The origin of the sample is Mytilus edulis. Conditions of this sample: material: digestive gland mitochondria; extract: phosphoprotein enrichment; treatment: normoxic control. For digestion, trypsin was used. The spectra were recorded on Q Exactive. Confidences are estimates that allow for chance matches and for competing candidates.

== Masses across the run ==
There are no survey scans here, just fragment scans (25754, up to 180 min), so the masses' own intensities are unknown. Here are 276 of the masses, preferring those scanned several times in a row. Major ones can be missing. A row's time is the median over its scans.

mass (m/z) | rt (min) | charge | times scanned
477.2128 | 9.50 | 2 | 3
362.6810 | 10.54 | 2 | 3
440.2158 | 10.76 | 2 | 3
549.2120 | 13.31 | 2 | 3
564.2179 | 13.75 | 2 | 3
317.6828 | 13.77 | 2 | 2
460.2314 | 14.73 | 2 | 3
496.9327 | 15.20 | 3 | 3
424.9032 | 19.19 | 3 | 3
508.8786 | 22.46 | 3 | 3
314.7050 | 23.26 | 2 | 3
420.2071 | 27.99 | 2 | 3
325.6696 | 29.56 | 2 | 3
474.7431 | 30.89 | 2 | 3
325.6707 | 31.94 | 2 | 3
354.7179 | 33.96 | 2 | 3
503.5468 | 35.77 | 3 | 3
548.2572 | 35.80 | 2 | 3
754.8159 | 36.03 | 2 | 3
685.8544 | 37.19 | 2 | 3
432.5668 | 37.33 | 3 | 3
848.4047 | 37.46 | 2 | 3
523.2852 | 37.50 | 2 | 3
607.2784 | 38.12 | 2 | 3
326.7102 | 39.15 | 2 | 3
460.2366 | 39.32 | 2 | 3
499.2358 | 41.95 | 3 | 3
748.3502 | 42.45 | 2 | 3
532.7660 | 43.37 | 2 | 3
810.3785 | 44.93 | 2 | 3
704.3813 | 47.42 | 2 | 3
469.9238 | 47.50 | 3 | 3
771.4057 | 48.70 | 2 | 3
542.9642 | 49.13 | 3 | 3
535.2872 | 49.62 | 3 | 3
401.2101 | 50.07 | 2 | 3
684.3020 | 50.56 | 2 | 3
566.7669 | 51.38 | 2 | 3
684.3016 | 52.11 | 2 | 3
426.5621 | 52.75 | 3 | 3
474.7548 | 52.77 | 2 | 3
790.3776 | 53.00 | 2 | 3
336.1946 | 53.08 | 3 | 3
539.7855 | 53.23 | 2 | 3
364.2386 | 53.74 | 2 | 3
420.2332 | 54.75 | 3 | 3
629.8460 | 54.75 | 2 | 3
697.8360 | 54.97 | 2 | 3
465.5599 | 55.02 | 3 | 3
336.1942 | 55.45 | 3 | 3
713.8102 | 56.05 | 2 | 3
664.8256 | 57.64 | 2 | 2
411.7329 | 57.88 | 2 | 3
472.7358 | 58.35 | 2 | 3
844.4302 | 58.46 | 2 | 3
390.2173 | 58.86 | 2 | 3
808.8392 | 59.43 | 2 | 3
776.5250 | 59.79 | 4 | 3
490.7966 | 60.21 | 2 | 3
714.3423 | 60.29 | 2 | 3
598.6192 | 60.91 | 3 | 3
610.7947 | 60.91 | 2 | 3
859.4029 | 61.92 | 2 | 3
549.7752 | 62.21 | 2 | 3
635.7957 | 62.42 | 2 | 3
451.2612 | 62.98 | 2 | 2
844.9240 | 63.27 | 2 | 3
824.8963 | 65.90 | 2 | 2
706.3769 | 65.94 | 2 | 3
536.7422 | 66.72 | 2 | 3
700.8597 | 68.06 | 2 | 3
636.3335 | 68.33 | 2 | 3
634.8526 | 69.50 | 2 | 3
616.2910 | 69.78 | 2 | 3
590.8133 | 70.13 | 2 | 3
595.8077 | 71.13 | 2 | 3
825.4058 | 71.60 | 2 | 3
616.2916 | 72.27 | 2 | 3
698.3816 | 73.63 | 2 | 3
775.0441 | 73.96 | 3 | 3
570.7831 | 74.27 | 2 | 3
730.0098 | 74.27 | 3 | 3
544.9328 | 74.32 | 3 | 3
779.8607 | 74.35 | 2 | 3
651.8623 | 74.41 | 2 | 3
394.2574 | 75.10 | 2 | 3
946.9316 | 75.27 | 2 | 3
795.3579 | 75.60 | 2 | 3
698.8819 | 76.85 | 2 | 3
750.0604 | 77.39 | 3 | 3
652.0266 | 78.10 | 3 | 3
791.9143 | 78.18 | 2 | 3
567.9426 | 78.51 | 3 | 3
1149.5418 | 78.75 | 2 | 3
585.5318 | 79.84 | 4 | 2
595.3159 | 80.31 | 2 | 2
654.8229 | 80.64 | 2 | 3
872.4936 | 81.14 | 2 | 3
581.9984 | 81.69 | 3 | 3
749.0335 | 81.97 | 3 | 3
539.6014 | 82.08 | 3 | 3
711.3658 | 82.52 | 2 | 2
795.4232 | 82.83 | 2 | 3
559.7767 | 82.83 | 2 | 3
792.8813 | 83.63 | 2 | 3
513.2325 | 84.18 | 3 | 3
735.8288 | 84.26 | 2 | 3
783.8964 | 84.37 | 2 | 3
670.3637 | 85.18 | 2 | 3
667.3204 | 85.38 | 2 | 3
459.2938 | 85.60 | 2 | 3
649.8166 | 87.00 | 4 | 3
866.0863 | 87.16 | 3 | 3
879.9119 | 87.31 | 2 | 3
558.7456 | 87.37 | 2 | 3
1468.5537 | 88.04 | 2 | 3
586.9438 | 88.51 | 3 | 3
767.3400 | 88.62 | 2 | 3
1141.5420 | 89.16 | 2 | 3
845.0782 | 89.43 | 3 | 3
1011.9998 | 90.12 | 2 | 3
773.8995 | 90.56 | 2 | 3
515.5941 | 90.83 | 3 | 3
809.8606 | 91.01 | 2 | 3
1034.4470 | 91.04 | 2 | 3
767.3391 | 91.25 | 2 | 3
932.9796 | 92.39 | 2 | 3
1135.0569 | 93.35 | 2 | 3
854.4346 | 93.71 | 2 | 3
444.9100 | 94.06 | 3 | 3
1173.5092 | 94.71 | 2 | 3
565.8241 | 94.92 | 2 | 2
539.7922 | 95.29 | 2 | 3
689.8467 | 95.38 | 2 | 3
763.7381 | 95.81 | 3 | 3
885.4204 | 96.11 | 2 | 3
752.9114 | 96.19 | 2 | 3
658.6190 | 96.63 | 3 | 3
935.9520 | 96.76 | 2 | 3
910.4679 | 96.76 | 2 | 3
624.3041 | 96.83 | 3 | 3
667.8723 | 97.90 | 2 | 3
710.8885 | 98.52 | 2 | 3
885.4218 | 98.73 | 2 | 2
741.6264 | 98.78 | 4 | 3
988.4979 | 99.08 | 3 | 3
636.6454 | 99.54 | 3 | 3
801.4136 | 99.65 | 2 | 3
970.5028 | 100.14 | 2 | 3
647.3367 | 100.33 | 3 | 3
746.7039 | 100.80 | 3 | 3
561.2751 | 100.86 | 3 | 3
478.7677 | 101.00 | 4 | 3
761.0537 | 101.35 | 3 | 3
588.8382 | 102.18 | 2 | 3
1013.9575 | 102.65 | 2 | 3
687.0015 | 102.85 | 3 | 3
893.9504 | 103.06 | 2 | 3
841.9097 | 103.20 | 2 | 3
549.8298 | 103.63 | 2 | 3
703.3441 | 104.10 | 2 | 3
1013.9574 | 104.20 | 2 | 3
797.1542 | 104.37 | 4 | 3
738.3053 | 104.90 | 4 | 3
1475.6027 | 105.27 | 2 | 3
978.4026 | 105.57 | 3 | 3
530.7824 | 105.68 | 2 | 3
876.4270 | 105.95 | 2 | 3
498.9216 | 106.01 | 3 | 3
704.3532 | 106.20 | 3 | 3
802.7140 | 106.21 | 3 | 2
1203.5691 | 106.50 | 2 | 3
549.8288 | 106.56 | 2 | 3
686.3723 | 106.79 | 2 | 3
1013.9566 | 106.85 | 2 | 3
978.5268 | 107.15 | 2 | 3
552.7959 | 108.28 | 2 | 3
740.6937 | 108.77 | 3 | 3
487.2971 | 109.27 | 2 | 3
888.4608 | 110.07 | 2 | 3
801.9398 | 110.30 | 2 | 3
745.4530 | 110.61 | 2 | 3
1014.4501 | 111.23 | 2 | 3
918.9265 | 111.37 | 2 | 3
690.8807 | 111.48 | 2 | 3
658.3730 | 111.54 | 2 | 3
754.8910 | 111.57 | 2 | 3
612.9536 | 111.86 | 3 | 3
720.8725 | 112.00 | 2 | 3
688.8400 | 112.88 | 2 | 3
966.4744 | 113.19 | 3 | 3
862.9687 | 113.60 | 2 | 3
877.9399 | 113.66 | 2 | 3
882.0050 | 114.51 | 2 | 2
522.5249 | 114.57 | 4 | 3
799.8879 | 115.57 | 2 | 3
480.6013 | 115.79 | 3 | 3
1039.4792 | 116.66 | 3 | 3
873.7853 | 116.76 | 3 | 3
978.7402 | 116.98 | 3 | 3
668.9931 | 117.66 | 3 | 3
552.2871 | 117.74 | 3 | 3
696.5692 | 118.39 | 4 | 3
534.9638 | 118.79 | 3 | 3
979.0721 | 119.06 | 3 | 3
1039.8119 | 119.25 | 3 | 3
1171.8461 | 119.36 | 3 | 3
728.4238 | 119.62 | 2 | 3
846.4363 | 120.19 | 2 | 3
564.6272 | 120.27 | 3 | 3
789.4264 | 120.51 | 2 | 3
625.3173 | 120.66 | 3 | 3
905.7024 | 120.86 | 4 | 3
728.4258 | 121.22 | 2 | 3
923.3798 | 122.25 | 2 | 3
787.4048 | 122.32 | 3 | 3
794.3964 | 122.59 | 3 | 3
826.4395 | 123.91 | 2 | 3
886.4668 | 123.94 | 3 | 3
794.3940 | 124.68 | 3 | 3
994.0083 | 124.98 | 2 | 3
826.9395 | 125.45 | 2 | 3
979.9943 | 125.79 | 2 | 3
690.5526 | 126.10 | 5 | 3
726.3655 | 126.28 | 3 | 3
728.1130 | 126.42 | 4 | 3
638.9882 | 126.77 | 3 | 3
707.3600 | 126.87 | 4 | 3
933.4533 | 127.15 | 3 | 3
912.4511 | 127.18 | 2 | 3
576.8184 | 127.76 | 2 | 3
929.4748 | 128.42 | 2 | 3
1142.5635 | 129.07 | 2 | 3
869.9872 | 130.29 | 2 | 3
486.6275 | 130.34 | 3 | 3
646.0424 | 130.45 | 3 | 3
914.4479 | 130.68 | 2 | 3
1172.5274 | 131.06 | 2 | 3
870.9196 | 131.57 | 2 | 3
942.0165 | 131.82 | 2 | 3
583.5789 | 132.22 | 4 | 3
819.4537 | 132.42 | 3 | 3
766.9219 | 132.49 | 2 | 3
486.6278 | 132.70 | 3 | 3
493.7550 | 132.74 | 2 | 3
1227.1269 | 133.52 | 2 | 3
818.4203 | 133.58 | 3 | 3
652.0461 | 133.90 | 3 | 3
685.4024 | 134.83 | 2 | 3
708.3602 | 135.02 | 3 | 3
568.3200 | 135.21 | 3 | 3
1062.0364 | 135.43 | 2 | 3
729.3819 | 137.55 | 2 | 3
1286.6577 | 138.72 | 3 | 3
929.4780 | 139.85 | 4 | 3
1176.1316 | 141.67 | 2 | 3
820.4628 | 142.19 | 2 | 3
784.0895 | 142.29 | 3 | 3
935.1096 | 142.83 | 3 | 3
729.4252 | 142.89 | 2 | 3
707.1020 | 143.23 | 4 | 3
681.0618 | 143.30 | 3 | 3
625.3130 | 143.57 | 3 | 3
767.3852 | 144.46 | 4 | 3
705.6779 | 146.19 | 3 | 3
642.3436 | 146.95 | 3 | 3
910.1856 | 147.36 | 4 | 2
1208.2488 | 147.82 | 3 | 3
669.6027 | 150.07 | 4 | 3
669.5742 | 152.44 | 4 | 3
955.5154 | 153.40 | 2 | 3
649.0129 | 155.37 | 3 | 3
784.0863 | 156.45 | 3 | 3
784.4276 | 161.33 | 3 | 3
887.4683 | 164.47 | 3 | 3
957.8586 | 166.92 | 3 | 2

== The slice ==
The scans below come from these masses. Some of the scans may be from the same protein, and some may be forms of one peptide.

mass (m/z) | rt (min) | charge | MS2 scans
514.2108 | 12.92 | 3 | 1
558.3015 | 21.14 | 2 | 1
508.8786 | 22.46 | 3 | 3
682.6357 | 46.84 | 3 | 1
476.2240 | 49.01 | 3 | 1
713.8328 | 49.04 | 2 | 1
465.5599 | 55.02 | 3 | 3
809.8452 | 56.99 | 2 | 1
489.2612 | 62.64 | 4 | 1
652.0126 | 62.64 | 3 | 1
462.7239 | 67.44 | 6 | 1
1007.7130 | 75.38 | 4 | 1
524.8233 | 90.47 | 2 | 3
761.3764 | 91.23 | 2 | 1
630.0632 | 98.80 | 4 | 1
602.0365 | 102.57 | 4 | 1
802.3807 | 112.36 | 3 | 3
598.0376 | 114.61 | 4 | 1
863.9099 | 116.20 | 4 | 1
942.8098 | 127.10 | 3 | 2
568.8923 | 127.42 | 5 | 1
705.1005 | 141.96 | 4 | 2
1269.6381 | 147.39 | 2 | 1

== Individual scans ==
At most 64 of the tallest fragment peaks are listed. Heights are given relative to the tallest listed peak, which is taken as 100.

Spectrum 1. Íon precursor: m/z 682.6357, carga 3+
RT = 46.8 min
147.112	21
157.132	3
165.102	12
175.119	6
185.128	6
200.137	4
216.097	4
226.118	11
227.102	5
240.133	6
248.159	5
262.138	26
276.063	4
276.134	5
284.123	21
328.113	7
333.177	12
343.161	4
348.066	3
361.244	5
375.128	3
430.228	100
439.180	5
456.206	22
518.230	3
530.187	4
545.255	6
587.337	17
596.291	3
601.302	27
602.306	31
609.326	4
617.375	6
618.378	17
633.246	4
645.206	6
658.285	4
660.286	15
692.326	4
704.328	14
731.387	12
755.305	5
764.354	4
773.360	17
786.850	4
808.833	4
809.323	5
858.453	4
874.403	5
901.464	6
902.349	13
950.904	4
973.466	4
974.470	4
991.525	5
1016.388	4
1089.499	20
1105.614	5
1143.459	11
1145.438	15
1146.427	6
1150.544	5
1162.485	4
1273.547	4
Matched peaks: 147.112 = y1 | 262.138 = y2 | 333.177 = y3 | 430.228 = y4 | 545.255 = y5 | 660.286 = y6 | 773.360 = y7 | 901.464 = y8 | 456.206 = b4 | 658.285 = b5 | 902.349 = b7 | 1016.388 = b8 | 1145.438 = b9 | 1273.547 = b10 | 808.833 = b13++ | 786.850 = y13-H2O++ | 950.904 = y16-NH3++ | 439.180 = b4-NH3 | 755.305 = b6-H2O | 284.123 = int(DPA) | 328.113 = int(PDD) | 530.187 = int(PDDW(ox))
Match: KPDDW(ox)DENEKIDDPADK (75%); something else (25%)
From: Calreticulin (MEDL_18512, A0A8S3R7D4), if the peptide is right

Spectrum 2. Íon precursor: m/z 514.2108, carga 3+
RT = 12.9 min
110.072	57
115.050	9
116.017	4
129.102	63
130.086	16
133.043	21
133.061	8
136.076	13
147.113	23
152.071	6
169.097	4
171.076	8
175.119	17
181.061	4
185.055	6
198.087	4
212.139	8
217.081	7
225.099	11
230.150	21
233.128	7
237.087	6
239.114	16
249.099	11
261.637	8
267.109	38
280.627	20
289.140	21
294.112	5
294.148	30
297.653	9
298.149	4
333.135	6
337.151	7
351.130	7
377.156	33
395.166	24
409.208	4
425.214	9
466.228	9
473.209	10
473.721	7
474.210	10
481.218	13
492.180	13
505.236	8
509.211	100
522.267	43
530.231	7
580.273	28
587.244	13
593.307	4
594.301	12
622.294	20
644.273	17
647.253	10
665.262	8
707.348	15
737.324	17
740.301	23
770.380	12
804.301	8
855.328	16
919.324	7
Matched peaks: 147.113 = y1 | 473.209 = y3 | 530.231 = y4 | 587.244 = y5 | 644.273 = y6 | 804.301 = y7 | 919.324 = y8 | 267.109 = b2 | 395.166 = b3 | 198.087 = b3++ | 509.211 = b4 | 622.294 = b5 | 737.324 = b6 | 129.102 = y1-H2O | 130.086 = y1-NH3 | 249.099 = b2-H2O | 377.156 = b3-H2O | 492.180 = b4-NH3 | 239.114 = a2 | 481.218 = a4 | 594.301 = a5 | 115.050 = int(GG) | 110.072 = imm. H | 133.043 = imm. C(cam) | 136.076 = imm. Y
Match: HEQNIDC(cam)GGGYM(diox)K (90%)
From: Calreticulin (MEDL_18512, A0A8S3R7D4)

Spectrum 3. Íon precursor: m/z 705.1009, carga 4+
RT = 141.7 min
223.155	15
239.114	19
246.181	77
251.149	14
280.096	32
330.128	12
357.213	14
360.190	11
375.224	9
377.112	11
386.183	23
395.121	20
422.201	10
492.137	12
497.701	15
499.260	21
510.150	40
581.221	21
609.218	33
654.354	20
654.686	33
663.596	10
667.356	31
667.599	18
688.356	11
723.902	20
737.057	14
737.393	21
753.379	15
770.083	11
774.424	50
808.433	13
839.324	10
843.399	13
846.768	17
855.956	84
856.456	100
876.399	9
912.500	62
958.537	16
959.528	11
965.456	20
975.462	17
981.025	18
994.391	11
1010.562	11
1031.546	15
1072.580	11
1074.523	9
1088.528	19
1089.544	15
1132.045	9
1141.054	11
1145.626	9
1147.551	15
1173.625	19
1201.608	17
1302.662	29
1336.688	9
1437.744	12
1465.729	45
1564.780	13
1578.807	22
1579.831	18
Matched peaks: 246.181 = y2 | 375.224 = y3 | 753.379 = y6 | 965.456 = y8 | 667.356 = y11++ | 723.902 = y12++ | 774.424 = y13++ | 855.956 = y14++ | 912.500 = y15++ | 981.025 = y16++ | 654.354 = y16+++ | 1031.546 = y17++ | 737.057 = y18+++ | 770.083 = y19+++ | 808.433 = y20+++ | 846.768 = y21+++ | 280.096 = b2 | 395.121 = b3 | 510.150 = b4 | 609.218 = b5 | 994.391 = b8 | 497.701 = b8++ | 357.213 = y3-H2O | 1145.626 = y19-H2O++ | 377.112 = b3-H2O | 492.137 = b4-H2O | 839.324 = b7-H2O | 1132.045 = b19-NH3++ | 581.221 = a5 | 223.155 = int(HL-CO) | 239.114 = int(TH) | 251.149 = int(HL) | 330.128 = int(DDV) | 386.183 = int(FTH) | 654.686 = y16+++ isotope | 737.393 = y18+++ isotope | 856.456 = y14++ isotope
Match: C(triox)KDDVFTHLYTLIVRPDNTYEVK (90%)
From: Calreticulin (MEDL_18512, A0A8S3R7D4)

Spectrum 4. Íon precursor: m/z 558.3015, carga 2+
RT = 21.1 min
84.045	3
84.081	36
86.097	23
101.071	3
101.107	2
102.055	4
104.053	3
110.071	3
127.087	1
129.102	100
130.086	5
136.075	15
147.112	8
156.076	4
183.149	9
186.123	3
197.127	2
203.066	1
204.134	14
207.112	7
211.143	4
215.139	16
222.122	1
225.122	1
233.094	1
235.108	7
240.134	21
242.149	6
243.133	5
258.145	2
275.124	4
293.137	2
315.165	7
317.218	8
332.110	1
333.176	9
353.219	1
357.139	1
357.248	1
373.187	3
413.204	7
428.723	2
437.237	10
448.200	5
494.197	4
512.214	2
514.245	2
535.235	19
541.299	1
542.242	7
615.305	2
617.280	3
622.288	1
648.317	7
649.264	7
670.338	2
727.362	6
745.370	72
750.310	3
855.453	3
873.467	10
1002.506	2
Matched peaks: 147.112 = y1 | 204.134 = y2 | 333.176 = y3 | 448.200 = y4 | 535.235 = y5 | 648.317 = y6 | 745.370 = y7 | 373.187 = y7++ | 873.467 = y8 | 437.237 = y8++ | 1002.506 = y9 | 243.133 = b2 | 129.102 = y1-H2O | 130.086 = y1-NH3 | 186.123 = y2-H2O | 315.165 = y3-H2O | 727.362 = y7-H2O | 855.453 = y8-H2O | 428.723 = y8-NH3++ | 225.122 = b2-H2O | 353.219 = b3-H2O | 215.139 = a2 | 183.149 = int(PI-CO) | 203.066 = int(SN(deam)) | 211.143 = int(PI) | 240.134 = int(EK-H2O) | 258.145 = int(EK) | 332.110 = int(SN(deam)E) | 413.204 = int(PISN(deam)) | 542.242 = int(PISN(deam)E) | 84.045 = imm. E-H2O | 84.081 = imm. K-NH3 | 86.097 = imm. L/I | 101.107 = imm. K | 102.055 = imm. E
Match: LEKPISN(deam)EGK (99%)
From: Calreticulin (MEDL_18512, A0A8S3R7D4)

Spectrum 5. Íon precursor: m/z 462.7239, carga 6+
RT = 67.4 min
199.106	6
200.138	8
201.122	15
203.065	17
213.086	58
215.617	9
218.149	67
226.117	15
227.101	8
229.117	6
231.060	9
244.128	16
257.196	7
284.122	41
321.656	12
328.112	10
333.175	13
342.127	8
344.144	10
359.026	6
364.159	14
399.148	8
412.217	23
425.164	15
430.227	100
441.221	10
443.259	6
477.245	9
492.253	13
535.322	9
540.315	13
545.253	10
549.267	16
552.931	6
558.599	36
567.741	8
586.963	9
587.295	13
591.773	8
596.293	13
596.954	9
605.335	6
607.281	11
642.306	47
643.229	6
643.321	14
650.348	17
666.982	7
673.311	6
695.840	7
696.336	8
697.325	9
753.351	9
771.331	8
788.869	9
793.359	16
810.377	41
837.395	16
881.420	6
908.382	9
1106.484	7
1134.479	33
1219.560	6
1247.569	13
Matched peaks: 218.149 = y2 | 333.175 = y3 | 430.227 = y4 | 215.617 = y4++ | 545.253 = y5 | 642.306 = y6 | 321.656 = y6++ | 229.117 = b2 | 344.144 = b3 | 200.138 = y2-H2O | 412.217 = y4-H2O | 201.122 = a2 | 284.122 = int(DPA) | 328.112 = int(DDP) | 342.127 = int(PED) | 364.159 = int(PEH) | 399.148 = int(DDPA) | 425.164 = int(PDPD) | 443.259 = int(ADKK) | 477.245 = int(PEHI) | 492.253 = int(KPEH) | 540.315 = int(PADKK) | 643.229 = int(PEDWD) | 771.331 = int(PEDWDK)
Match: IDDPADKKPEDWDKPEHIPDPDAK (90%)
From: Calreticulin (MEDL_18512, A0A8S3R7D4)

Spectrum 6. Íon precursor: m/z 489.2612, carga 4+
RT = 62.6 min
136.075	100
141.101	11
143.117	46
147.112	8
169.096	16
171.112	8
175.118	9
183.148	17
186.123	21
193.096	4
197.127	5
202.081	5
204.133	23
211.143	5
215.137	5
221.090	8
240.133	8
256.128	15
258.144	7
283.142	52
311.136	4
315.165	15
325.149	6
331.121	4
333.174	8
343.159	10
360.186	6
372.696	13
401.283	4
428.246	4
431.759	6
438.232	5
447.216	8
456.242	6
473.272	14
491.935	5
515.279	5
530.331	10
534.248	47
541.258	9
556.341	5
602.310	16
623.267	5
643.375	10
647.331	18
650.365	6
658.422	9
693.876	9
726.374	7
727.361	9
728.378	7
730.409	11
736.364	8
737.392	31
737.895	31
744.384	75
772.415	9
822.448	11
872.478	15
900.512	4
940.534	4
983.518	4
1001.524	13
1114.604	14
Compared with scan 4, this peptide measures about 838.43 Da heavier. The peaks in common include that scan's y1, y2 and y3.
Matched peaks: 147.112 = y1 | 204.133 = y2 | 333.174 = y3 | 447.216 = y4 | 534.248 = y5 | 647.331 = y6 | 744.384 = y7 | 372.696 = y7++ | 872.478 = y8 | 1001.524 = y9 | 1114.604 = y10 | 650.365 = y11++ | 693.876 = y12++ | 737.392 = y13++ | 491.935 = y13+++ | 822.448 = y15++ | 311.136 = b2 | 186.123 = y2-H2O | 315.165 = y3-H2O | 726.374 = y7-H2O | 727.361 = y7-NH3 | 983.518 = y9-H2O | 283.142 = a2 | 143.117 = int(GI-CO) | 171.112 = int(GI) | 183.148 = int(PI-CO) | 193.096 = int(YG-CO) | 202.081 = int(SN) | 211.143 = int(PI) | 221.090 = int(YG) | 240.133 = int(EK-H2O) | 258.144 = int(EK) | 331.121 = int(SNE) | 360.186 = int(SSK(cam)) | 428.246 = int(K(cam)LE) | 473.272 = int(ISSK(cam)) | 515.279 = int(SK(cam)LE) | 541.258 = int(PISNE) | 556.341 = int(K(cam)LEK) | 136.075 = imm. Y | 737.895 = y13++ isotope
Match: FYGISSK(cam)LEKPISNEGK (90%)
From: Calreticulin (MEDL_18512, A0A8S3R7D4)

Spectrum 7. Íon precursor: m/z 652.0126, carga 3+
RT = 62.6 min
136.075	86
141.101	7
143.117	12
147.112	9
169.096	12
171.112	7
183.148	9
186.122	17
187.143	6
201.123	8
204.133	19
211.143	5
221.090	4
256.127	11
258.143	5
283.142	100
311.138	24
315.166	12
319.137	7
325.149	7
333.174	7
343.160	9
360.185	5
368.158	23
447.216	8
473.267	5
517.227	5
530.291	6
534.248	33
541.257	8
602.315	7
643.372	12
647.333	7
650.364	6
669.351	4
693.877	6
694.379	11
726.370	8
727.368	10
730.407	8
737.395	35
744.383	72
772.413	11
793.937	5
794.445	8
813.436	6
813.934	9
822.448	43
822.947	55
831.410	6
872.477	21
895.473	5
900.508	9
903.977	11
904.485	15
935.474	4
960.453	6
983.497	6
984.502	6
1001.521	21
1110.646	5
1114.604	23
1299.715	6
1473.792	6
The same neutral mass as scan 6, at another charge and at about the same time. Shared peaks include that scan's y7, y8, y9, y10, y11++, y12++, y13++ and y15++.
Matched peaks: 147.112 = y1 | 204.133 = y2 | 333.174 = y3 | 447.216 = y4 | 534.248 = y5 | 647.333 = y6 | 744.383 = y7 | 872.477 = y8 | 1001.521 = y9 | 1114.604 = y10 | 1299.715 = y11 | 650.364 = y11++ | 693.877 = y12++ | 1473.792 = y13 | 737.395 = y13++ | 793.937 = y14++ | 822.448 = y15++ | 903.977 = y16++ | 311.138 = b2 | 368.158 = b3 | 186.122 = y2-H2O | 315.166 = y3-H2O | 517.227 = y5-NH3 | 726.370 = y7-H2O | 984.502 = y9-NH3 | 813.436 = y15-H2O++ | 813.934 = y15-NH3++ | 895.473 = y16-NH3++ | 283.142 = a2 | 143.117 = int(GI-CO) | 171.112 = int(GI) | 183.148 = int(PI-CO) | 201.123 = int(IS) | 211.143 = int(PI) | 221.090 = int(YG) | 258.143 = int(EK) | 360.185 = int(SSK(cam)) | 473.267 = int(ISSK(cam)) | 541.257 = int(PISNE) | 136.075 = imm. Y | 794.445 = y14++ isotope | 822.947 = y15++ isotope | 904.485 = y16++ isotope
Match: FYGISSK(cam)LEKPISNEGK (90%)
From: Calreticulin (MEDL_18512, A0A8S3R7D4)

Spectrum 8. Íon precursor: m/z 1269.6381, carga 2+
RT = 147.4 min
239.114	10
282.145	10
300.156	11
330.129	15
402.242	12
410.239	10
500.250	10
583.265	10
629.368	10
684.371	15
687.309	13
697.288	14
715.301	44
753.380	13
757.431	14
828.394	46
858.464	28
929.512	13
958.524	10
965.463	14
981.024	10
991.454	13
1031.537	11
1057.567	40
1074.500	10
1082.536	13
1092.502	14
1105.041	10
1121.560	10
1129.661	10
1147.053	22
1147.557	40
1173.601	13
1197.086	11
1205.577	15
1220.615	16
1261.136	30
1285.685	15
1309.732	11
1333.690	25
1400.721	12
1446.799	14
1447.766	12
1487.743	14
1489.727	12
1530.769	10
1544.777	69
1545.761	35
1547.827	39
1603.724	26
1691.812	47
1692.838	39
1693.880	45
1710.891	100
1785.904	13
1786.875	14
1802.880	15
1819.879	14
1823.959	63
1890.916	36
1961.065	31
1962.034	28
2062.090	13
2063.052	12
Compared with scan 3, the neutral mass is about 279.11 Da lighter. Shared peaks include that scan's y6, y8, y16++ and y17++.
Matched peaks: 753.380 = y6 | 965.463 = y8 | 1121.560 = y9 | 1220.615 = y10 | 1333.690 = y11 | 1446.799 = y12 | 1547.827 = y13 | 1710.891 = y14 | 1823.959 = y15 | 1961.065 = y16 | 981.024 = y16++ | 2062.090 = y17 | 1031.537 = y17++ | 330.129 = b3 | 715.301 = b6 | 828.394 = b7 | 991.454 = b8 | 1092.502 = b9 | 1205.577 = b10 | 1785.904 = b15 | 1082.536 = b18++ | 1147.053 = b19++ | 1693.880 = y14-NH3 | 697.288 = b6-H2O | 1074.500 = b9-H2O | 687.309 = a6 | 1261.136 = prec-NH3++ | 239.114 = int(TH) | 1147.557 = b19++ isotope
Match: DDVFTHLYTLIVRPDNTYEVK (90%)
From: Calreticulin (MEDL_18512, A0A8S3R7D4)

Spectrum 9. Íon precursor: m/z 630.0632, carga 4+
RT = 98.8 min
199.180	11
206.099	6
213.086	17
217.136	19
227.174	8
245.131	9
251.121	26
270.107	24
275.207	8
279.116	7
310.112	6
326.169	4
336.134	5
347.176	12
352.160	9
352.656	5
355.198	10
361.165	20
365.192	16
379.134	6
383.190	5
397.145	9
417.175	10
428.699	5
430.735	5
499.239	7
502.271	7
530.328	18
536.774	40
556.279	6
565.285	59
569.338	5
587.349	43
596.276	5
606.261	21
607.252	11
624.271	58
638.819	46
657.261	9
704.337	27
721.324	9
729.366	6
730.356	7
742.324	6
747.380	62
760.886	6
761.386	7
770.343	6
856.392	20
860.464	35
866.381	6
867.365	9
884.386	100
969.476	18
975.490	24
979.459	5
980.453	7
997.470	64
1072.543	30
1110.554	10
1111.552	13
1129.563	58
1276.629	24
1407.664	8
Matched peaks: 275.207 = y2 | 530.328 = y5 | 587.349 = y6 | 747.380 = y7 | 860.464 = y8 | 430.735 = y8++ | 975.490 = y9 | 1072.543 = y10 | 536.774 = y10++ | 1129.563 = y11 | 565.285 = y11++ | 1276.629 = y12 | 638.819 = y12++ | 1407.664 = y13 | 704.337 = y13++ | 760.886 = y14++ | 365.192 = b3 | 624.271 = b6 | 721.324 = b7 | 361.165 = b7++ | 884.386 = b8 | 997.470 = b9 | 499.239 = b9++ | 1110.554 = b10 | 569.338 = y6-H2O | 729.366 = y7-H2O | 730.356 = y7-NH3 | 1111.552 = y11-H2O | 556.279 = y11-H2O++ | 606.261 = b6-H2O | 352.160 = b7-H2O++ | 352.656 = b7-NH3++ | 866.381 = b8-H2O | 867.365 = b8-NH3 | 979.459 = b9-H2O | 980.453 = b9-NH3 | 596.276 = a6 | 856.392 = a8 | 969.476 = a9 | 199.180 = int(LI-CO) | 213.086 = int(PD) | 217.136 = int(IM-CO) | 227.174 = int(LI) | 245.131 = int(IM) | 251.121 = int(MF-CO) | 270.107 = int(GPD) | 279.116 = int(MF) | 310.112 = int(HGD) | 326.169 = int(PDI) | 336.134 = int(MFG) | 383.190 = int(GPDI) | 397.145 = int(HGDS) | 417.175 = int(FGPD) | 761.386 = y14++ isotope
Match: NLHGDSPYLIMFGPDIC(cam)GPGTKK (99%)
From: Calreticulin (MEDL_18512, A0A8S3R7D4)

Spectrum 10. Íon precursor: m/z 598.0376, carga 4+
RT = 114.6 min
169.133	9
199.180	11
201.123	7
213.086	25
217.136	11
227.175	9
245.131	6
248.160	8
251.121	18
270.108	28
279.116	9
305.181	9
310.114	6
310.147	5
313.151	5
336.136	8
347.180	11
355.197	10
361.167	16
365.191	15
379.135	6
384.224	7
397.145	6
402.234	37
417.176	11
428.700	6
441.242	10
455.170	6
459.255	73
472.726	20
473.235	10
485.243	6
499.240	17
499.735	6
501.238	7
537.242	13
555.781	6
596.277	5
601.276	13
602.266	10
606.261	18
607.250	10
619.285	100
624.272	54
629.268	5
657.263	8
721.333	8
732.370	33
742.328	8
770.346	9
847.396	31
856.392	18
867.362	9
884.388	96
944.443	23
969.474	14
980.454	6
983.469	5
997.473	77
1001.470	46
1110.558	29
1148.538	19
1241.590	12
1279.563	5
Relative to scan 9, this peptide measures about 128.10 Da lighter. Recurring here: that scan's b3, b6, b7++, b8, b9, b9++ and b10. Moved by the same mass: scan 9's y5 to 402.234 (y4 here), y6 to 459.255 (y5 here), y7 to 619.285 (y6 here), y8 to 732.370 (y7 here), y9 to 847.396 (y8 here).
Matched peaks: 248.160 = y2 | 305.181 = y3 | 402.234 = y4 | 459.255 = y5 | 619.285 = y6 | 310.147 = y6++ | 732.370 = y7 | 847.396 = y8 | 944.443 = y9 | 472.726 = y9++ | 1001.470 = y10 | 501.238 = y10++ | 1148.538 = y11 | 365.191 = b3 | 537.242 = b5 | 624.272 = b6 | 361.167 = b7++ | 884.388 = b8 | 997.473 = b9 | 499.240 = b9++ | 1110.558 = b10 | 555.781 = b10++ | 1241.590 = b11 | 384.224 = y4-H2O | 441.242 = y5-H2O | 601.276 = y6-H2O | 347.180 = b3-H2O | 606.261 = b6-H2O | 607.250 = b6-NH3 | 867.362 = b8-NH3 | 980.454 = b9-NH3 | 596.277 = a6 | 856.392 = a8 | 969.474 = a9 | 199.180 = int(LI-CO) | 213.086 = int(PD) | 217.136 = int(IM-CO) | 227.175 = int(LI) | 245.131 = int(IM) | 251.121 = int(MF-CO) | 270.108 = int(GPD) | 279.116 = int(MF) | 310.114 = int(HGD) | 313.151 = int(GPGT) | 336.136 = int(MFG) | 397.145 = int(HGDS) | 417.176 = int(FGPD)
Match: NLHGDSPYLIMFGPDIC(cam)GPGTK (99%)
From: Calreticulin (MEDL_18512, A0A8S3R7D4)

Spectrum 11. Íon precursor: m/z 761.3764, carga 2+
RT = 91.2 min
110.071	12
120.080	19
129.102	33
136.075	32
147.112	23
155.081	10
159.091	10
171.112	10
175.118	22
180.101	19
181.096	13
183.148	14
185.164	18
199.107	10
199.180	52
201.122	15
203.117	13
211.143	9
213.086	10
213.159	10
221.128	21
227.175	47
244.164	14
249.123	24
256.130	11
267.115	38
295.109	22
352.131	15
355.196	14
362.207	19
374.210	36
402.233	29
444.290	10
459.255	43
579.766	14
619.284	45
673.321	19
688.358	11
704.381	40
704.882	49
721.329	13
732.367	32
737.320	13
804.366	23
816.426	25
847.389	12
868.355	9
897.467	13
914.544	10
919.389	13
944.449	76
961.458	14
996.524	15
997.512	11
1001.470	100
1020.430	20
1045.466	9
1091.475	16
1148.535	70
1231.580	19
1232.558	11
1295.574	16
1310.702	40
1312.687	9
Relative to scan 10, this peptide measures about 867.38 Da lighter. Shared peaks include scan 10's y4, y5, y6, y7, y8, y9, y10 and y11. Moved by the same mass: that scan's b11 to 374.210 (b3 here).
Matched peaks: 147.112 = y1 | 402.233 = y4 | 459.255 = y5 | 619.284 = y6 | 732.367 = y7 | 847.389 = y8 | 944.449 = y9 | 1001.470 = y10 | 1148.535 = y11 | 1295.574 = y12 | 227.175 = b2 | 374.210 = b3 | 129.102 = y1-H2O | 1231.580 = y12-CH4SO | 199.180 = a2 | 155.081 = int(GP) | 213.086 = int(PD) | 256.130 = int(PGT) | 267.115 = int(M(ox)F-CO) | 295.109 = int(M(ox)F) | 352.131 = int(M(ox)FG) | 120.080 = imm. F
Match: LIM(ox)FGPDIC(cam)GPGTK (99%)
From: Calreticulin (MEDL_18512, A0A8S3R7D4)

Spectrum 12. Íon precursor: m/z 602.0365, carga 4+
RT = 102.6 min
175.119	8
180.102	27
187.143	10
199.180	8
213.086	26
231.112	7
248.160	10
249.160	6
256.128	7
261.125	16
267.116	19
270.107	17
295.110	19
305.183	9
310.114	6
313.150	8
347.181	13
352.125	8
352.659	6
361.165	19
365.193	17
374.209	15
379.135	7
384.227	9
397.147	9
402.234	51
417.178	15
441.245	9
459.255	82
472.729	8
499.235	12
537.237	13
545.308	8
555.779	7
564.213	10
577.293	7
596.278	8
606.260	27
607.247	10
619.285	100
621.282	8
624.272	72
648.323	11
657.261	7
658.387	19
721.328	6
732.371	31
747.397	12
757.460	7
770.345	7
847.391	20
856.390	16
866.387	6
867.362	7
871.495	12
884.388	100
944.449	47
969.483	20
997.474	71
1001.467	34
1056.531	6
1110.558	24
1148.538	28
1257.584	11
Relative to scan 10, this peptide measures about 16.00 Da heavier. Shared peaks include scan 10's y5, y6, y7, y8, y9, y9++, y10 and y11. Shifted by that mass: that scan's b11 to 1257.584.
Matched peaks: 248.160 = y2 | 305.183 = y3 | 402.234 = y4 | 459.255 = y5 | 619.285 = y6 | 732.371 = y7 | 847.391 = y8 | 944.449 = y9 | 472.729 = y9++ | 1001.467 = y10 | 1148.538 = y11 | 365.193 = b3 | 537.237 = b5 | 624.272 = b6 | 721.328 = b7 | 361.165 = b7++ | 884.388 = b8 | 997.474 = b9 | 499.235 = b9++ | 1110.558 = b10 | 555.779 = b10++ | 1257.584 = b11 | 384.227 = y4-H2O | 441.245 = y5-H2O | 347.181 = b3-H2O | 606.260 = b6-H2O | 607.247 = b6-NH3 | 352.659 = b7-NH3++ | 866.387 = b8-H2O | 867.362 = b8-NH3 | 596.278 = a6 | 856.390 = a8 | 969.483 = a9 | 213.086 = int(PD) | 256.128 = int(PGT) | 261.125 = int(PY) | 267.116 = int(M(ox)F-CO) | 270.107 = int(GPD) | 295.110 = int(M(ox)F) | 310.114 = int(HGD) | 313.150 = int(GPGT) | 374.209 = int(PYL) | 397.147 = int(HGDS) | 417.178 = int(FGPD)
Match: NLHGDSPYLIM(ox)FGPDIC(cam)GPGTK (99%)
From: Calreticulin (MEDL_18512, A0A8S3R7D4)

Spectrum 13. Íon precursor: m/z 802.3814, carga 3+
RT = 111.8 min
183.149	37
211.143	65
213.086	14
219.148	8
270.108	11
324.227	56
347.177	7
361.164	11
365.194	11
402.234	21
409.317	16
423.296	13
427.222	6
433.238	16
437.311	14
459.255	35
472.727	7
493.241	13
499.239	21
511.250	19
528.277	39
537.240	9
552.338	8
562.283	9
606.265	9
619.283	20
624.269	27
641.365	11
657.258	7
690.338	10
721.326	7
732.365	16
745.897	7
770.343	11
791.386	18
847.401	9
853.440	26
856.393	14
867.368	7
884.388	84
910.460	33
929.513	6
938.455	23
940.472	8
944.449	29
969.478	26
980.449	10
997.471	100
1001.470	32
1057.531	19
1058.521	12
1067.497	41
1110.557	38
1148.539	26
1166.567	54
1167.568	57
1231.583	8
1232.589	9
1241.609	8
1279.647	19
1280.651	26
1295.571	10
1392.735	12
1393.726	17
Same neutral mass as scan 12, in a different charge state, but 9 min later. Shared peaks include scan 12's y5, y6, y7, y8, y9, y9++, y10 and y11.
Matched peaks: 402.234 = y4 | 459.255 = y5 | 619.283 = y6 | 732.365 = y7 | 847.401 = y8 | 944.449 = y9 | 472.727 = y9++ | 1001.470 = y10 | 1148.539 = y11 | 1295.571 = y12 | 365.194 = b3 | 537.240 = b5 | 624.269 = b6 | 721.326 = b7 | 361.164 = b7++ | 884.388 = b8 | 997.471 = b9 | 499.239 = b9++ | 1110.557 = b10 | 1231.583 = y12-CH4SO | 606.265 = b6-H2O | 867.368 = b8-NH3 | 980.449 = b9-NH3 | 856.393 = a8 | 969.478 = a9 | 270.108 = int(GPD) | 1232.589 = y12-CH4SO isotope
Match: NLHGDSPYLIM(ox)FGPDIC(cam)GPGTK (99%)
From: Calreticulin (MEDL_18512, A0A8S3R7D4)

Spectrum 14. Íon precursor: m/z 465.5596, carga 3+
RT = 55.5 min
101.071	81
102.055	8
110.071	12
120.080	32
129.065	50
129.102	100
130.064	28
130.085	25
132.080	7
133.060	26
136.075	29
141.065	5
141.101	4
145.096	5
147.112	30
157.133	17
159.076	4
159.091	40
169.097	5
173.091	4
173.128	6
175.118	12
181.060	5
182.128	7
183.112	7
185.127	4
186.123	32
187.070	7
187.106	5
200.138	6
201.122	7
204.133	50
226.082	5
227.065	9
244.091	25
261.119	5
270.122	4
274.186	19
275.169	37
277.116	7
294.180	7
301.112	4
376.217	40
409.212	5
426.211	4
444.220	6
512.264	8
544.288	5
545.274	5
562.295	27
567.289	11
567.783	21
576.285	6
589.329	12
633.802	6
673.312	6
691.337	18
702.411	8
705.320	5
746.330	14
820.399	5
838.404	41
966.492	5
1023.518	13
Matched peaks: 147.112 = y1 | 204.133 = y2 | 275.169 = y3 | 376.217 = y4 | 562.295 = y5 | 691.337 = y6 | 838.404 = y7 | 966.492 = y8 | 1023.518 = y9 | 512.264 = y9++ | 633.802 = y11++ | 129.065 = b2 | 244.091 = b3 | 129.102 = y1-H2O | 130.085 = y1-NH3 | 186.123 = y2-H2O | 187.106 = y2-NH3 | 544.288 = y5-H2O | 545.274 = y5-NH3 | 820.399 = y7-H2O | 567.289 = y10-H2O++ | 567.783 = y10-NH3++ | 226.082 = b3-H2O | 101.071 = a2 | 145.096 = int(TA-CO) | 159.076 = int(AD-CO) | 173.091 = int(TA) | 187.070 = int(AD) | 277.116 = int(FE) | 301.112 = int(DQG) | 102.055 = imm. E | 120.080 = imm. F | 159.091 = imm. W
Match: GADQGKFEWTAGK (99%)
From: Calreticulin (MEDL_18512, A0A8S3R7D4)

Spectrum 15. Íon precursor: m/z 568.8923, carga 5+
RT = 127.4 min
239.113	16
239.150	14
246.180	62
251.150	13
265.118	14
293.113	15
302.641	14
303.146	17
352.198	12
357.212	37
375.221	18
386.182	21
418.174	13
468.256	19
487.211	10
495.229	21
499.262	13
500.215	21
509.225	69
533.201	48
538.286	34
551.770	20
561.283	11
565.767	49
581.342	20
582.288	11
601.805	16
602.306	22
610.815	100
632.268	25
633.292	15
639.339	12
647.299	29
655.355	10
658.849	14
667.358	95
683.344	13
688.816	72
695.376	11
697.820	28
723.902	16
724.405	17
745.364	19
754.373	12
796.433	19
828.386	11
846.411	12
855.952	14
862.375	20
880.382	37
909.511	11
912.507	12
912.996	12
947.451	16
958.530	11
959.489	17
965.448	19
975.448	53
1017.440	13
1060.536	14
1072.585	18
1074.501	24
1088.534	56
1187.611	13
Against scan 3, the neutral mass is about 23.05 Da heavier. Recurring here: scan 3's y2, y3, y8, y11++, y12++, y14++ and y15++. Moved by the same mass: that scan's b2 to 303.146, b3 to 418.174, b4 to 533.201, b5 to 632.268, b8 to 1017.440.
Matched peaks: 246.180 = y2 | 375.221 = y3 | 538.286 = y4 | 639.339 = y5 | 965.448 = y8 | 561.283 = y9++ | 610.815 = y10++ | 667.358 = y11++ | 723.902 = y12++ | 855.952 = y14++ | 912.507 = y15++ | 303.146 = b2 | 418.174 = b3 | 533.201 = b4 | 632.268 = b5 | 880.382 = b7 | 1017.440 = b8 | 509.225 = b8++ | 565.767 = b9++ | 647.299 = b10++ | 697.820 = b11++ | 754.373 = b12++ | 357.212 = y3-H2O | 947.451 = y8-H2O | 601.805 = y10-H2O++ | 602.306 = y10-NH3++ | 658.849 = y11-NH3++ | 862.375 = b7-H2O | 500.215 = b8-H2O++ | 688.816 = b11-H2O++ | 745.364 = b12-H2O++ | 239.113 = int(TH) | 251.150 = int(HL) | 265.118 = int(YT) | 293.113 = int(YE) | 352.198 = int(THL) | 386.182 = int(FTH) | 468.256 = int(VRPD) | 499.262 = int(FTHL) | 724.405 = y12++ isotope
Match: C(pam)KDDVFTHLYTLIVRPDNTYEVK (75%); something else (25%)
From: Calreticulin (MEDL_18512, A0A8S3R7D4), if the peptide is right

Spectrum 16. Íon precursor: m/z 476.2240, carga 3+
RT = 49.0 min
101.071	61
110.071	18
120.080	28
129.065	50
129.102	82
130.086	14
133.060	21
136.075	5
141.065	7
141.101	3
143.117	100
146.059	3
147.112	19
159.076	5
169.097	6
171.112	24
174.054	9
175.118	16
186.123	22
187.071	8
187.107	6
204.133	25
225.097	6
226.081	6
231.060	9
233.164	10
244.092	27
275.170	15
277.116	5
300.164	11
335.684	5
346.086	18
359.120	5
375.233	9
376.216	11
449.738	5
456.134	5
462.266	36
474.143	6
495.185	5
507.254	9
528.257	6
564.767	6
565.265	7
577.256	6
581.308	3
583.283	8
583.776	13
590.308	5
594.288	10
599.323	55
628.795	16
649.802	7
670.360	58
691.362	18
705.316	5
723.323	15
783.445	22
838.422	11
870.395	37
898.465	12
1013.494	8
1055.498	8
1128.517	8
Compared with scan 14, the neutral mass is about 31.99 Da heavier. Recurring here: scan 14's b2, b3, y1, y2, y3 and y4. Moved by the same mass, divided by the ion's charge: that scan's y5 to 594.288, y6 to 723.323, y7 to 870.395, y9++ to 528.257, y11++ to 649.802.
Matched peaks: 147.112 = y1 | 204.133 = y2 | 275.170 = y3 | 376.216 = y4 | 594.288 = y5 | 723.323 = y6 | 870.395 = y7 | 528.257 = y9++ | 649.802 = y11++ | 129.065 = b2 | 244.092 = b3 | 129.102 = y1-H2O | 130.086 = y1-NH3 | 186.123 = y2-H2O | 187.107 = y2-NH3 | 577.256 = y5-NH3 | 705.316 = y6-H2O | 583.283 = y10-H2O++ | 583.776 = y10-NH3++ | 226.081 = b3-H2O | 101.071 = a2 | 495.185 = int(FEW(diox)) | 120.080 = imm. F
Match: GADQGKFEW(diox)TAGK (90%)
From: Calreticulin (MEDL_18512, A0A8S3R7D4)

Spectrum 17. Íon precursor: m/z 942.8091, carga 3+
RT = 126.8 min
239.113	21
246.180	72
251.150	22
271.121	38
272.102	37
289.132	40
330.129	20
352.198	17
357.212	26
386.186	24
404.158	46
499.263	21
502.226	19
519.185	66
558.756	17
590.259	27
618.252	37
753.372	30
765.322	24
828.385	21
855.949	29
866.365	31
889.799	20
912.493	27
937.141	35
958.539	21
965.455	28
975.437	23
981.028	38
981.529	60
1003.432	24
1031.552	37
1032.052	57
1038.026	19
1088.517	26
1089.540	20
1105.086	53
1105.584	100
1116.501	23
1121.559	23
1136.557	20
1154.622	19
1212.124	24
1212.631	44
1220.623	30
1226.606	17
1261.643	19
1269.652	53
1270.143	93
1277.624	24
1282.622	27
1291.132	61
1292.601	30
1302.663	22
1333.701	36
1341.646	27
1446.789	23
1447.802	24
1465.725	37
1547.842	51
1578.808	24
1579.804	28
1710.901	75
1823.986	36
Compared with scan 3, this peptide measures about 9.03 Da heavier. Shared peaks include that scan's y2, y6, y8, y14++, y15++, y16++ and y17++. Moved by the same mass: scan 3's b2 to 289.132, b3 to 404.158, b4 to 519.185, b5 to 618.252, b8 to 1003.432.
Matched peaks: 246.180 = y2 | 753.372 = y6 | 965.455 = y8 | 1121.559 = y9 | 1220.623 = y10 | 1333.701 = y11 | 1446.789 = y12 | 1547.842 = y13 | 1710.901 = y14 | 855.949 = y14++ | 1823.986 = y15 | 912.493 = y15++ | 981.028 = y16++ | 1031.552 = y17++ | 1105.086 = y18++ | 1154.622 = y19++ | 1212.124 = y20++ | 1269.652 = y21++ | 289.132 = b2 | 404.158 = b3 | 519.185 = b4 | 618.252 = b5 | 765.322 = b6 | 866.365 = b7 | 1003.432 = b8 | 502.226 = b8++ | 1116.501 = b9 | 558.756 = b9++ | 1226.606 = b20++ | 1291.132 = b21++ | 357.212 = y3-H2O | 271.121 = b2-H2O | 272.102 = b2-NH3 | 1136.557 = b19-NH3++ | 1282.622 = b21-NH3++ | 590.259 = a5 | 975.437 = a8 | 1088.517 = a9 | 937.141 = prec-NH3+++ | 239.113 = int(TH) | 251.150 = int(HL) | 330.129 = int(DDV) | 352.198 = int(THL) | 499.263 = int(FTHL) | 981.529 = y16++ isotope | 1032.052 = y17++ isotope | 1105.584 = y18++ isotope | 1212.631 = y20++ isotope | 1270.143 = y21++ isotope | 1447.802 = y12 isotope
Match: C(cam)KDDVFTHLYTLIVRPDNTYEVK (99%)
From: Calreticulin (MEDL_18512, A0A8S3R7D4)

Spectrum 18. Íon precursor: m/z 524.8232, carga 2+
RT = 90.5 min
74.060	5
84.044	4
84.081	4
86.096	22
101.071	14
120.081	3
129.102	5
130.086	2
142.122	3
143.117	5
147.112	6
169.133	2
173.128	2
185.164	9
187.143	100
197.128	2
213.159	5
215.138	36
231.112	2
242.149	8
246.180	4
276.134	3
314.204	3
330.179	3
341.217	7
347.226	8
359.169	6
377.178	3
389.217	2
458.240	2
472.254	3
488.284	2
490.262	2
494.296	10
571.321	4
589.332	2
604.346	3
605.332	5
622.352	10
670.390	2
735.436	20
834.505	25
Matched peaks: 147.112 = y1 | 246.180 = y2 | 347.226 = y3 | 494.296 = y4 | 622.352 = y5 | 735.436 = y6 | 834.505 = y7 | 215.138 = b2 | 314.204 = b3 | 129.102 = y1-H2O | 130.086 = y1-NH3 | 604.346 = y5-H2O | 605.332 = y5-NH3 | 197.128 = b2-H2O | 74.060 = a1 | 187.143 = a2 | 185.164 = int(LV-CO) | 213.159 = int(LV) | 242.149 = int(IQ) | 276.134 = int(QF) | 341.217 = int(VIQ) | 359.169 = int(QFT-H2O) | 377.178 = int(QFT) | 389.217 = int(IQF) | 488.284 = int(VIQF) | 490.262 = int(IQFT) | 84.044 = imm. Q-NH3 | 84.081 = imm. K-NH3 | 86.096 = imm. L/I | 101.071 = imm. Q | 120.081 = imm. F
Match: TLVIQFTVK (99%)
From: Calreticulin (MEDL_18512, A0A8S3R7D4)

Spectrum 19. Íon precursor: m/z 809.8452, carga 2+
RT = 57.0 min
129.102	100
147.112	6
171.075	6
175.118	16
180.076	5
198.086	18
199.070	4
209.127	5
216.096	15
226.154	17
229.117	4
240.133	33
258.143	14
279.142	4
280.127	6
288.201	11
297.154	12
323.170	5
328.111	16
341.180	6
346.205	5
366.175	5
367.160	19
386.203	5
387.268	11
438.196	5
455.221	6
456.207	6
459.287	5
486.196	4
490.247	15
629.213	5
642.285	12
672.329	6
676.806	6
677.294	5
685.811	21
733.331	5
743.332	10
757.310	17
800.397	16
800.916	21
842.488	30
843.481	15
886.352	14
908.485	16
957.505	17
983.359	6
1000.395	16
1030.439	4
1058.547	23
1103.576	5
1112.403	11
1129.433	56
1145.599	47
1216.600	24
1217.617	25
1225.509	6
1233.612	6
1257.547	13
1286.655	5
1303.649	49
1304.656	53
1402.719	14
Matched peaks: 490.247 = y4 | 733.331 = y6 | 226.154 = b2 | 341.180 = b3 | 456.207 = b4 | 642.285 = b5 | 757.310 = b6 | 886.352 = b7 | 1000.395 = b8 | 1129.433 = b9 | 685.811 = b11++ | 209.127 = b2-NH3 | 323.170 = b3-H2O | 438.196 = b4-H2O | 983.359 = b8-NH3 | 1112.403 = b9-NH3 | 676.806 = b11-H2O++ | 677.294 = b11-NH3++ | 328.111 = int(PDD) | 629.213 = int(PDDWD)
Match: KPDDWDENEKIDD (99%)
From: Calreticulin (MEDL_18512, A0A8S3R7D4)

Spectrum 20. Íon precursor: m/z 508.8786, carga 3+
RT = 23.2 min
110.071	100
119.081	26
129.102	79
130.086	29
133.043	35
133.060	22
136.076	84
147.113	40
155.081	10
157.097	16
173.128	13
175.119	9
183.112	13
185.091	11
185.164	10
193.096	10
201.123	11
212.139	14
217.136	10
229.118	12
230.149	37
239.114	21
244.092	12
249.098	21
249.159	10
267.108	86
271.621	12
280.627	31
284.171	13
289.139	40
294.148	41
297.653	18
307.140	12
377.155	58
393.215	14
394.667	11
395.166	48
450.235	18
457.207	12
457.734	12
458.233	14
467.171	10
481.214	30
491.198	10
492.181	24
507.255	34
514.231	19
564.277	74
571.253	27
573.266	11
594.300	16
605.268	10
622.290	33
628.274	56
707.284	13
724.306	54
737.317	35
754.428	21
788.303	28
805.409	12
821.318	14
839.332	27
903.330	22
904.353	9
Against scan 2, this peptide measures about 16.00 Da lighter. Recurring here: scan 2's b2, b3, b5, b6 and y1. Moved by the same mass: scan 2's y3 to 457.207, y4 to 514.231, y5 to 571.253, y6 to 628.274, y7 to 788.303.
Matched peaks: 147.113 = y1 | 294.148 = y2 | 457.207 = y3 | 514.231 = y4 | 571.253 = y5 | 628.274 = y6 | 788.303 = y7 | 903.330 = y8 | 267.108 = b2 | 395.166 = b3 | 622.290 = b5 | 737.317 = b6 | 129.102 = y1-H2O | 130.086 = y1-NH3 | 230.149 = y2-CH4SO | 393.215 = y3-CH4SO | 450.235 = y4-CH4SO | 507.255 = y5-CH4SO | 564.277 = y6-CH4SO | 724.306 = y7-CH4SO | 839.332 = y8-CH4SO | 249.098 = b2-H2O | 377.155 = b3-H2O | 491.198 = b4-H2O | 492.181 = b4-NH3 | 605.268 = b5-NH3 | 239.114 = a2 | 594.300 = a5 | 201.123 = int(ID-CO) | 229.118 = int(ID) | 110.071 = imm. H | 133.043 = imm. C(cam) | 136.076 = imm. Y
Match: HEQNIDC(cam)GGGYM(ox)K (99%)
From: Calreticulin (MEDL_18512, A0A8S3R7D4)

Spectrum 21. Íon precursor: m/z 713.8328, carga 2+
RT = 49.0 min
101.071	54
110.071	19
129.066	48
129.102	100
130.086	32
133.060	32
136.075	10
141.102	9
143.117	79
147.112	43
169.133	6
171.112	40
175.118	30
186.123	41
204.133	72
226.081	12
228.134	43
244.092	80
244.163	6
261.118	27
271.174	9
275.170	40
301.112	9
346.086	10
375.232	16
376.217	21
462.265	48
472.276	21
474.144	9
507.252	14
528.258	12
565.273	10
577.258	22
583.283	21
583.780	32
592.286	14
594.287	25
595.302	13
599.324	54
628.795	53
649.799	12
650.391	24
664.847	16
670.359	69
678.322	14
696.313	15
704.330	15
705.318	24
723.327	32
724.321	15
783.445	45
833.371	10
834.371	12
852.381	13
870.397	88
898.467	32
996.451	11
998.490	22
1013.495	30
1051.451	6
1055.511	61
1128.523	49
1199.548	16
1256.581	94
Same neutral mass as scan 16, at another charge and at about the same time. Recurring here: that scan's y2, y3, y4, y5, y6, y7, y9++ and y11++.
Matched peaks: 147.112 = y1 | 204.133 = y2 | 275.170 = y3 | 376.217 = y4 | 594.287 = y5 | 723.327 = y6 | 870.397 = y7 | 998.490 = y8 | 1055.511 = y9 | 528.258 = y9++ | 592.286 = y10++ | 649.799 = y11++ | 129.066 = b2 | 244.092 = b3 | 704.330 = b7 | 833.371 = b8 | 1051.451 = b9 | 129.102 = y1-H2O | 130.086 = y1-NH3 | 186.123 = y2-H2O | 577.258 = y5-NH3 | 852.381 = y7-H2O | 583.283 = y10-H2O++ | 583.780 = y10-NH3++ | 226.081 = b3-H2O | 101.071 = a2 | 705.318 = prec-NH3++ | 301.112 = int(DQG)
Match: GADQGKFEW(diox)TAGK (90%)
From: Calreticulin (MEDL_18512, A0A8S3R7D4)

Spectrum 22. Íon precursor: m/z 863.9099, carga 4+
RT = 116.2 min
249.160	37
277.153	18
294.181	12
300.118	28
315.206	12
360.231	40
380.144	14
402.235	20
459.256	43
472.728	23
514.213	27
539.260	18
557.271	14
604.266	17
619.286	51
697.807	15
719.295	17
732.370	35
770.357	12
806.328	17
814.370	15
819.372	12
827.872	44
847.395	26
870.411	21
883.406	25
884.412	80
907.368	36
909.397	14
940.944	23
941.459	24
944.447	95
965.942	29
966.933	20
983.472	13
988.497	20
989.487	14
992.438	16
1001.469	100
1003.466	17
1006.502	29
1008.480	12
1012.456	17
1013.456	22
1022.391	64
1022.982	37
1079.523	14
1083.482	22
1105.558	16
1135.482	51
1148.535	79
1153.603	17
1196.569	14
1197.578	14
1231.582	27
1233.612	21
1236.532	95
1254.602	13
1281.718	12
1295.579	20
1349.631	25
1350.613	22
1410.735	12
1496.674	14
Matched peaks: 402.235 = y4 | 459.256 = y5 | 619.286 = y6 | 732.370 = y7 | 847.395 = y8 | 944.447 = y9 | 472.728 = y9++ | 1001.469 = y10 | 1148.535 = y11 | 1295.579 = y12 | 770.357 = y28++++ | 277.153 = b2 | 884.412 = b16++ | 965.942 = b17++ | 1254.602 = b22++ | 983.472 = y10-H2O | 1231.582 = y12-CH4SO | 1012.456 = y19-NH3++ | 249.160 = a2 | 300.118 = int(PSD) | 514.213 = int(PSDVD)
Match: LYPSDVDQKN(deam)LHGDSPYLIM(ox)FGPDIC(cam)GPGTK at M+1 (70%); LYPSDVDQ(deam)KNLHGDSPYLIM(ox)FGPDIC(cam)GPGTK at M+1 (20%)
From: Calreticulin (MEDL_18512, A0A8S3R7D4)

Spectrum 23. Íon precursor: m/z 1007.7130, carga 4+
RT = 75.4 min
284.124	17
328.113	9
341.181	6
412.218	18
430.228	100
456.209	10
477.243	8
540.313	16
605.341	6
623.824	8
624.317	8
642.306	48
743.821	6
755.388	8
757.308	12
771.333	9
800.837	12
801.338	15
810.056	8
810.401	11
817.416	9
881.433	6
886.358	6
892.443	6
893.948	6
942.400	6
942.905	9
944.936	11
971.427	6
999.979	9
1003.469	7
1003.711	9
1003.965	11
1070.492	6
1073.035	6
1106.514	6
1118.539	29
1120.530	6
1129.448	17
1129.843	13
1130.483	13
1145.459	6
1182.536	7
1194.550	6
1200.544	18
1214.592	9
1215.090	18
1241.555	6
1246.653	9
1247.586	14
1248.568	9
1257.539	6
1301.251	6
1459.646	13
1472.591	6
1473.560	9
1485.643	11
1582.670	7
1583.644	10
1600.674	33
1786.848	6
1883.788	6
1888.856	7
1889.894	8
Relative to scan 5, this peptide measures about 1256.52 Da heavier. The peaks in common include that scan's y4 and y6. Moved by the same mass: that scan's b2 to 1485.643 (b12 here), b3 to 1600.674 (b13 here).
Matched peaks: 430.228 = y4 | 642.306 = y6 | 755.388 = y7 | 892.443 = y8 | 1118.539 = y10 | 1246.653 = y11 | 623.824 = y11++ | 1888.856 = y16 | 944.936 = y16++ | 1073.035 = y18++ | 1214.592 = y21++ | 810.056 = y21+++ | 1786.848 = y30++ | 341.181 = b3 | 456.209 = b4 | 757.308 = b6 | 886.358 = b7 | 1129.448 = b9 | 1257.539 = b10 | 1485.643 = b12 | 1600.674 = b13 | 800.837 = b13++ | 1883.788 = b16 | 942.400 = b16++ | 1070.492 = b18++ | 412.218 = y4-H2O | 999.979 = y17-H2O++ | 1582.670 = b13-H2O | 1583.644 = b13-NH3 | 1003.469 = prec-NH3++++ | 284.124 = int(DPA) | 328.113 = int(PDD) | 477.243 = int(PEHI) | 540.313 = int(PADKK) | 771.333 = int(PEDWDK) | 801.338 = b13++ isotope | 942.905 = b16++ isotope | 1003.711 = prec-NH3++++ isotope | 1003.965 = prec-NH3++++ 2nd isotope | 1215.090 = y21++ isotope
Match: KPDDWDENEKIDDPADKKPEDWDKPEHIPDPDAK (90%)
From: Calreticulin (MEDL_18512, A0A8S3R7D4)

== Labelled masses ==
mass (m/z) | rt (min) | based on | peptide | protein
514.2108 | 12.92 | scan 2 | HEQNIDC(cam)GGGYM(diox)K | Calreticulin (A0A8S3R7D4)
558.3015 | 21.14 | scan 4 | LEKPISN(deam)EGK | Calreticulin (A0A8S3R7D4)
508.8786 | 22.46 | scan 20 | HEQNIDC(cam)GGGYM(ox)K | Calreticulin (A0A8S3R7D4)
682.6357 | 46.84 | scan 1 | KPDDW(ox)DENEKIDDPADK (uncertain) | Calreticulin (A0A8S3R7D4), if the peptide is right
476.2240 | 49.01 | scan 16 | GADQGKFEW(diox)TAGK | Calreticulin (A0A8S3R7D4)
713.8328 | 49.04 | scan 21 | GADQGKFEW(diox)TAGK | Calreticulin (A0A8S3R7D4)
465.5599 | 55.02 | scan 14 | GADQGKFEWTAGK | Calreticulin (A0A8S3R7D4)
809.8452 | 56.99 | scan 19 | KPDDWDENEKIDD | Calreticulin (A0A8S3R7D4)
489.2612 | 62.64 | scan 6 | FYGISSK(cam)LEKPISNEGK | Calreticulin (A0A8S3R7D4)
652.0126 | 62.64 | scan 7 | FYGISSK(cam)LEKPISNEGK | Calreticulin (A0A8S3R7D4)
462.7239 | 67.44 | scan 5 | IDDPADKKPEDWDKPEHIPDPDAK | Calreticulin (A0A8S3R7D4)
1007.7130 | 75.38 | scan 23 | KPDDWDENEKIDDPADKKPEDWDKPEHIPDPDAK | Calreticulin (A0A8S3R7D4)
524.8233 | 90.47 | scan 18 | TLVIQFTVK | Calreticulin (A0A8S3R7D4)
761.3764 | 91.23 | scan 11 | LIM(ox)FGPDIC(cam)GPGTK | Calreticulin (A0A8S3R7D4)
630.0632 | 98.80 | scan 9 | NLHGDSPYLIMFGPDIC(cam)GPGTKK | Calreticulin (A0A8S3R7D4)
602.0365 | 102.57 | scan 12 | NLHGDSPYLIM(ox)FGPDIC(cam)GPGTK | Calreticulin (A0A8S3R7D4)
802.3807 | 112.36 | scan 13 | NLHGDSPYLIM(ox)FGPDIC(cam)GPGTK | Calreticulin (A0A8S3R7D4)
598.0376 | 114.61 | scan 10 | NLHGDSPYLIMFGPDIC(cam)GPGTK | Calreticulin (A0A8S3R7D4)
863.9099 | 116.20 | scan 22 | LYPSDVDQKN(deam)LHGDSPYLIM(ox)FGPDIC(cam)GPGTK at M+1 (uncertain) | Calreticulin (A0A8S3R7D4)
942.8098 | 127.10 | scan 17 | C(cam)KDDVFTHLYTLIVRPDNTYEVK | Calreticulin (A0A8S3R7D4)
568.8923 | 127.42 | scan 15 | C(pam)KDDVFTHLYTLIVRPDNTYEVK (uncertain) | Calreticulin (A0A8S3R7D4), if the peptide is right
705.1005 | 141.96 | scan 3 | C(triox)KDDVFTHLYTLIVRPDNTYEVK | Calreticulin (A0A8S3R7D4)
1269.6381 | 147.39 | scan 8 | DDVFTHLYTLIVRPDNTYEVK | Calreticulin (A0A8S3R7D4)

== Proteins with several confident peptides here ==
- Scans 2, 3, 4, 5, 6, 7, 8, 9, 10, 11, 12, 13, 14, 16, 17, 18, 19, 20, 21, 22 and 23: 14 peptides of Calreticulin (MEDL_18512, A0A8S3R7D4). These scans cover residues 42-54, 73-143, 163-185 and 215-248 of its 412 residues. Scans 1 and 15 may belong here too.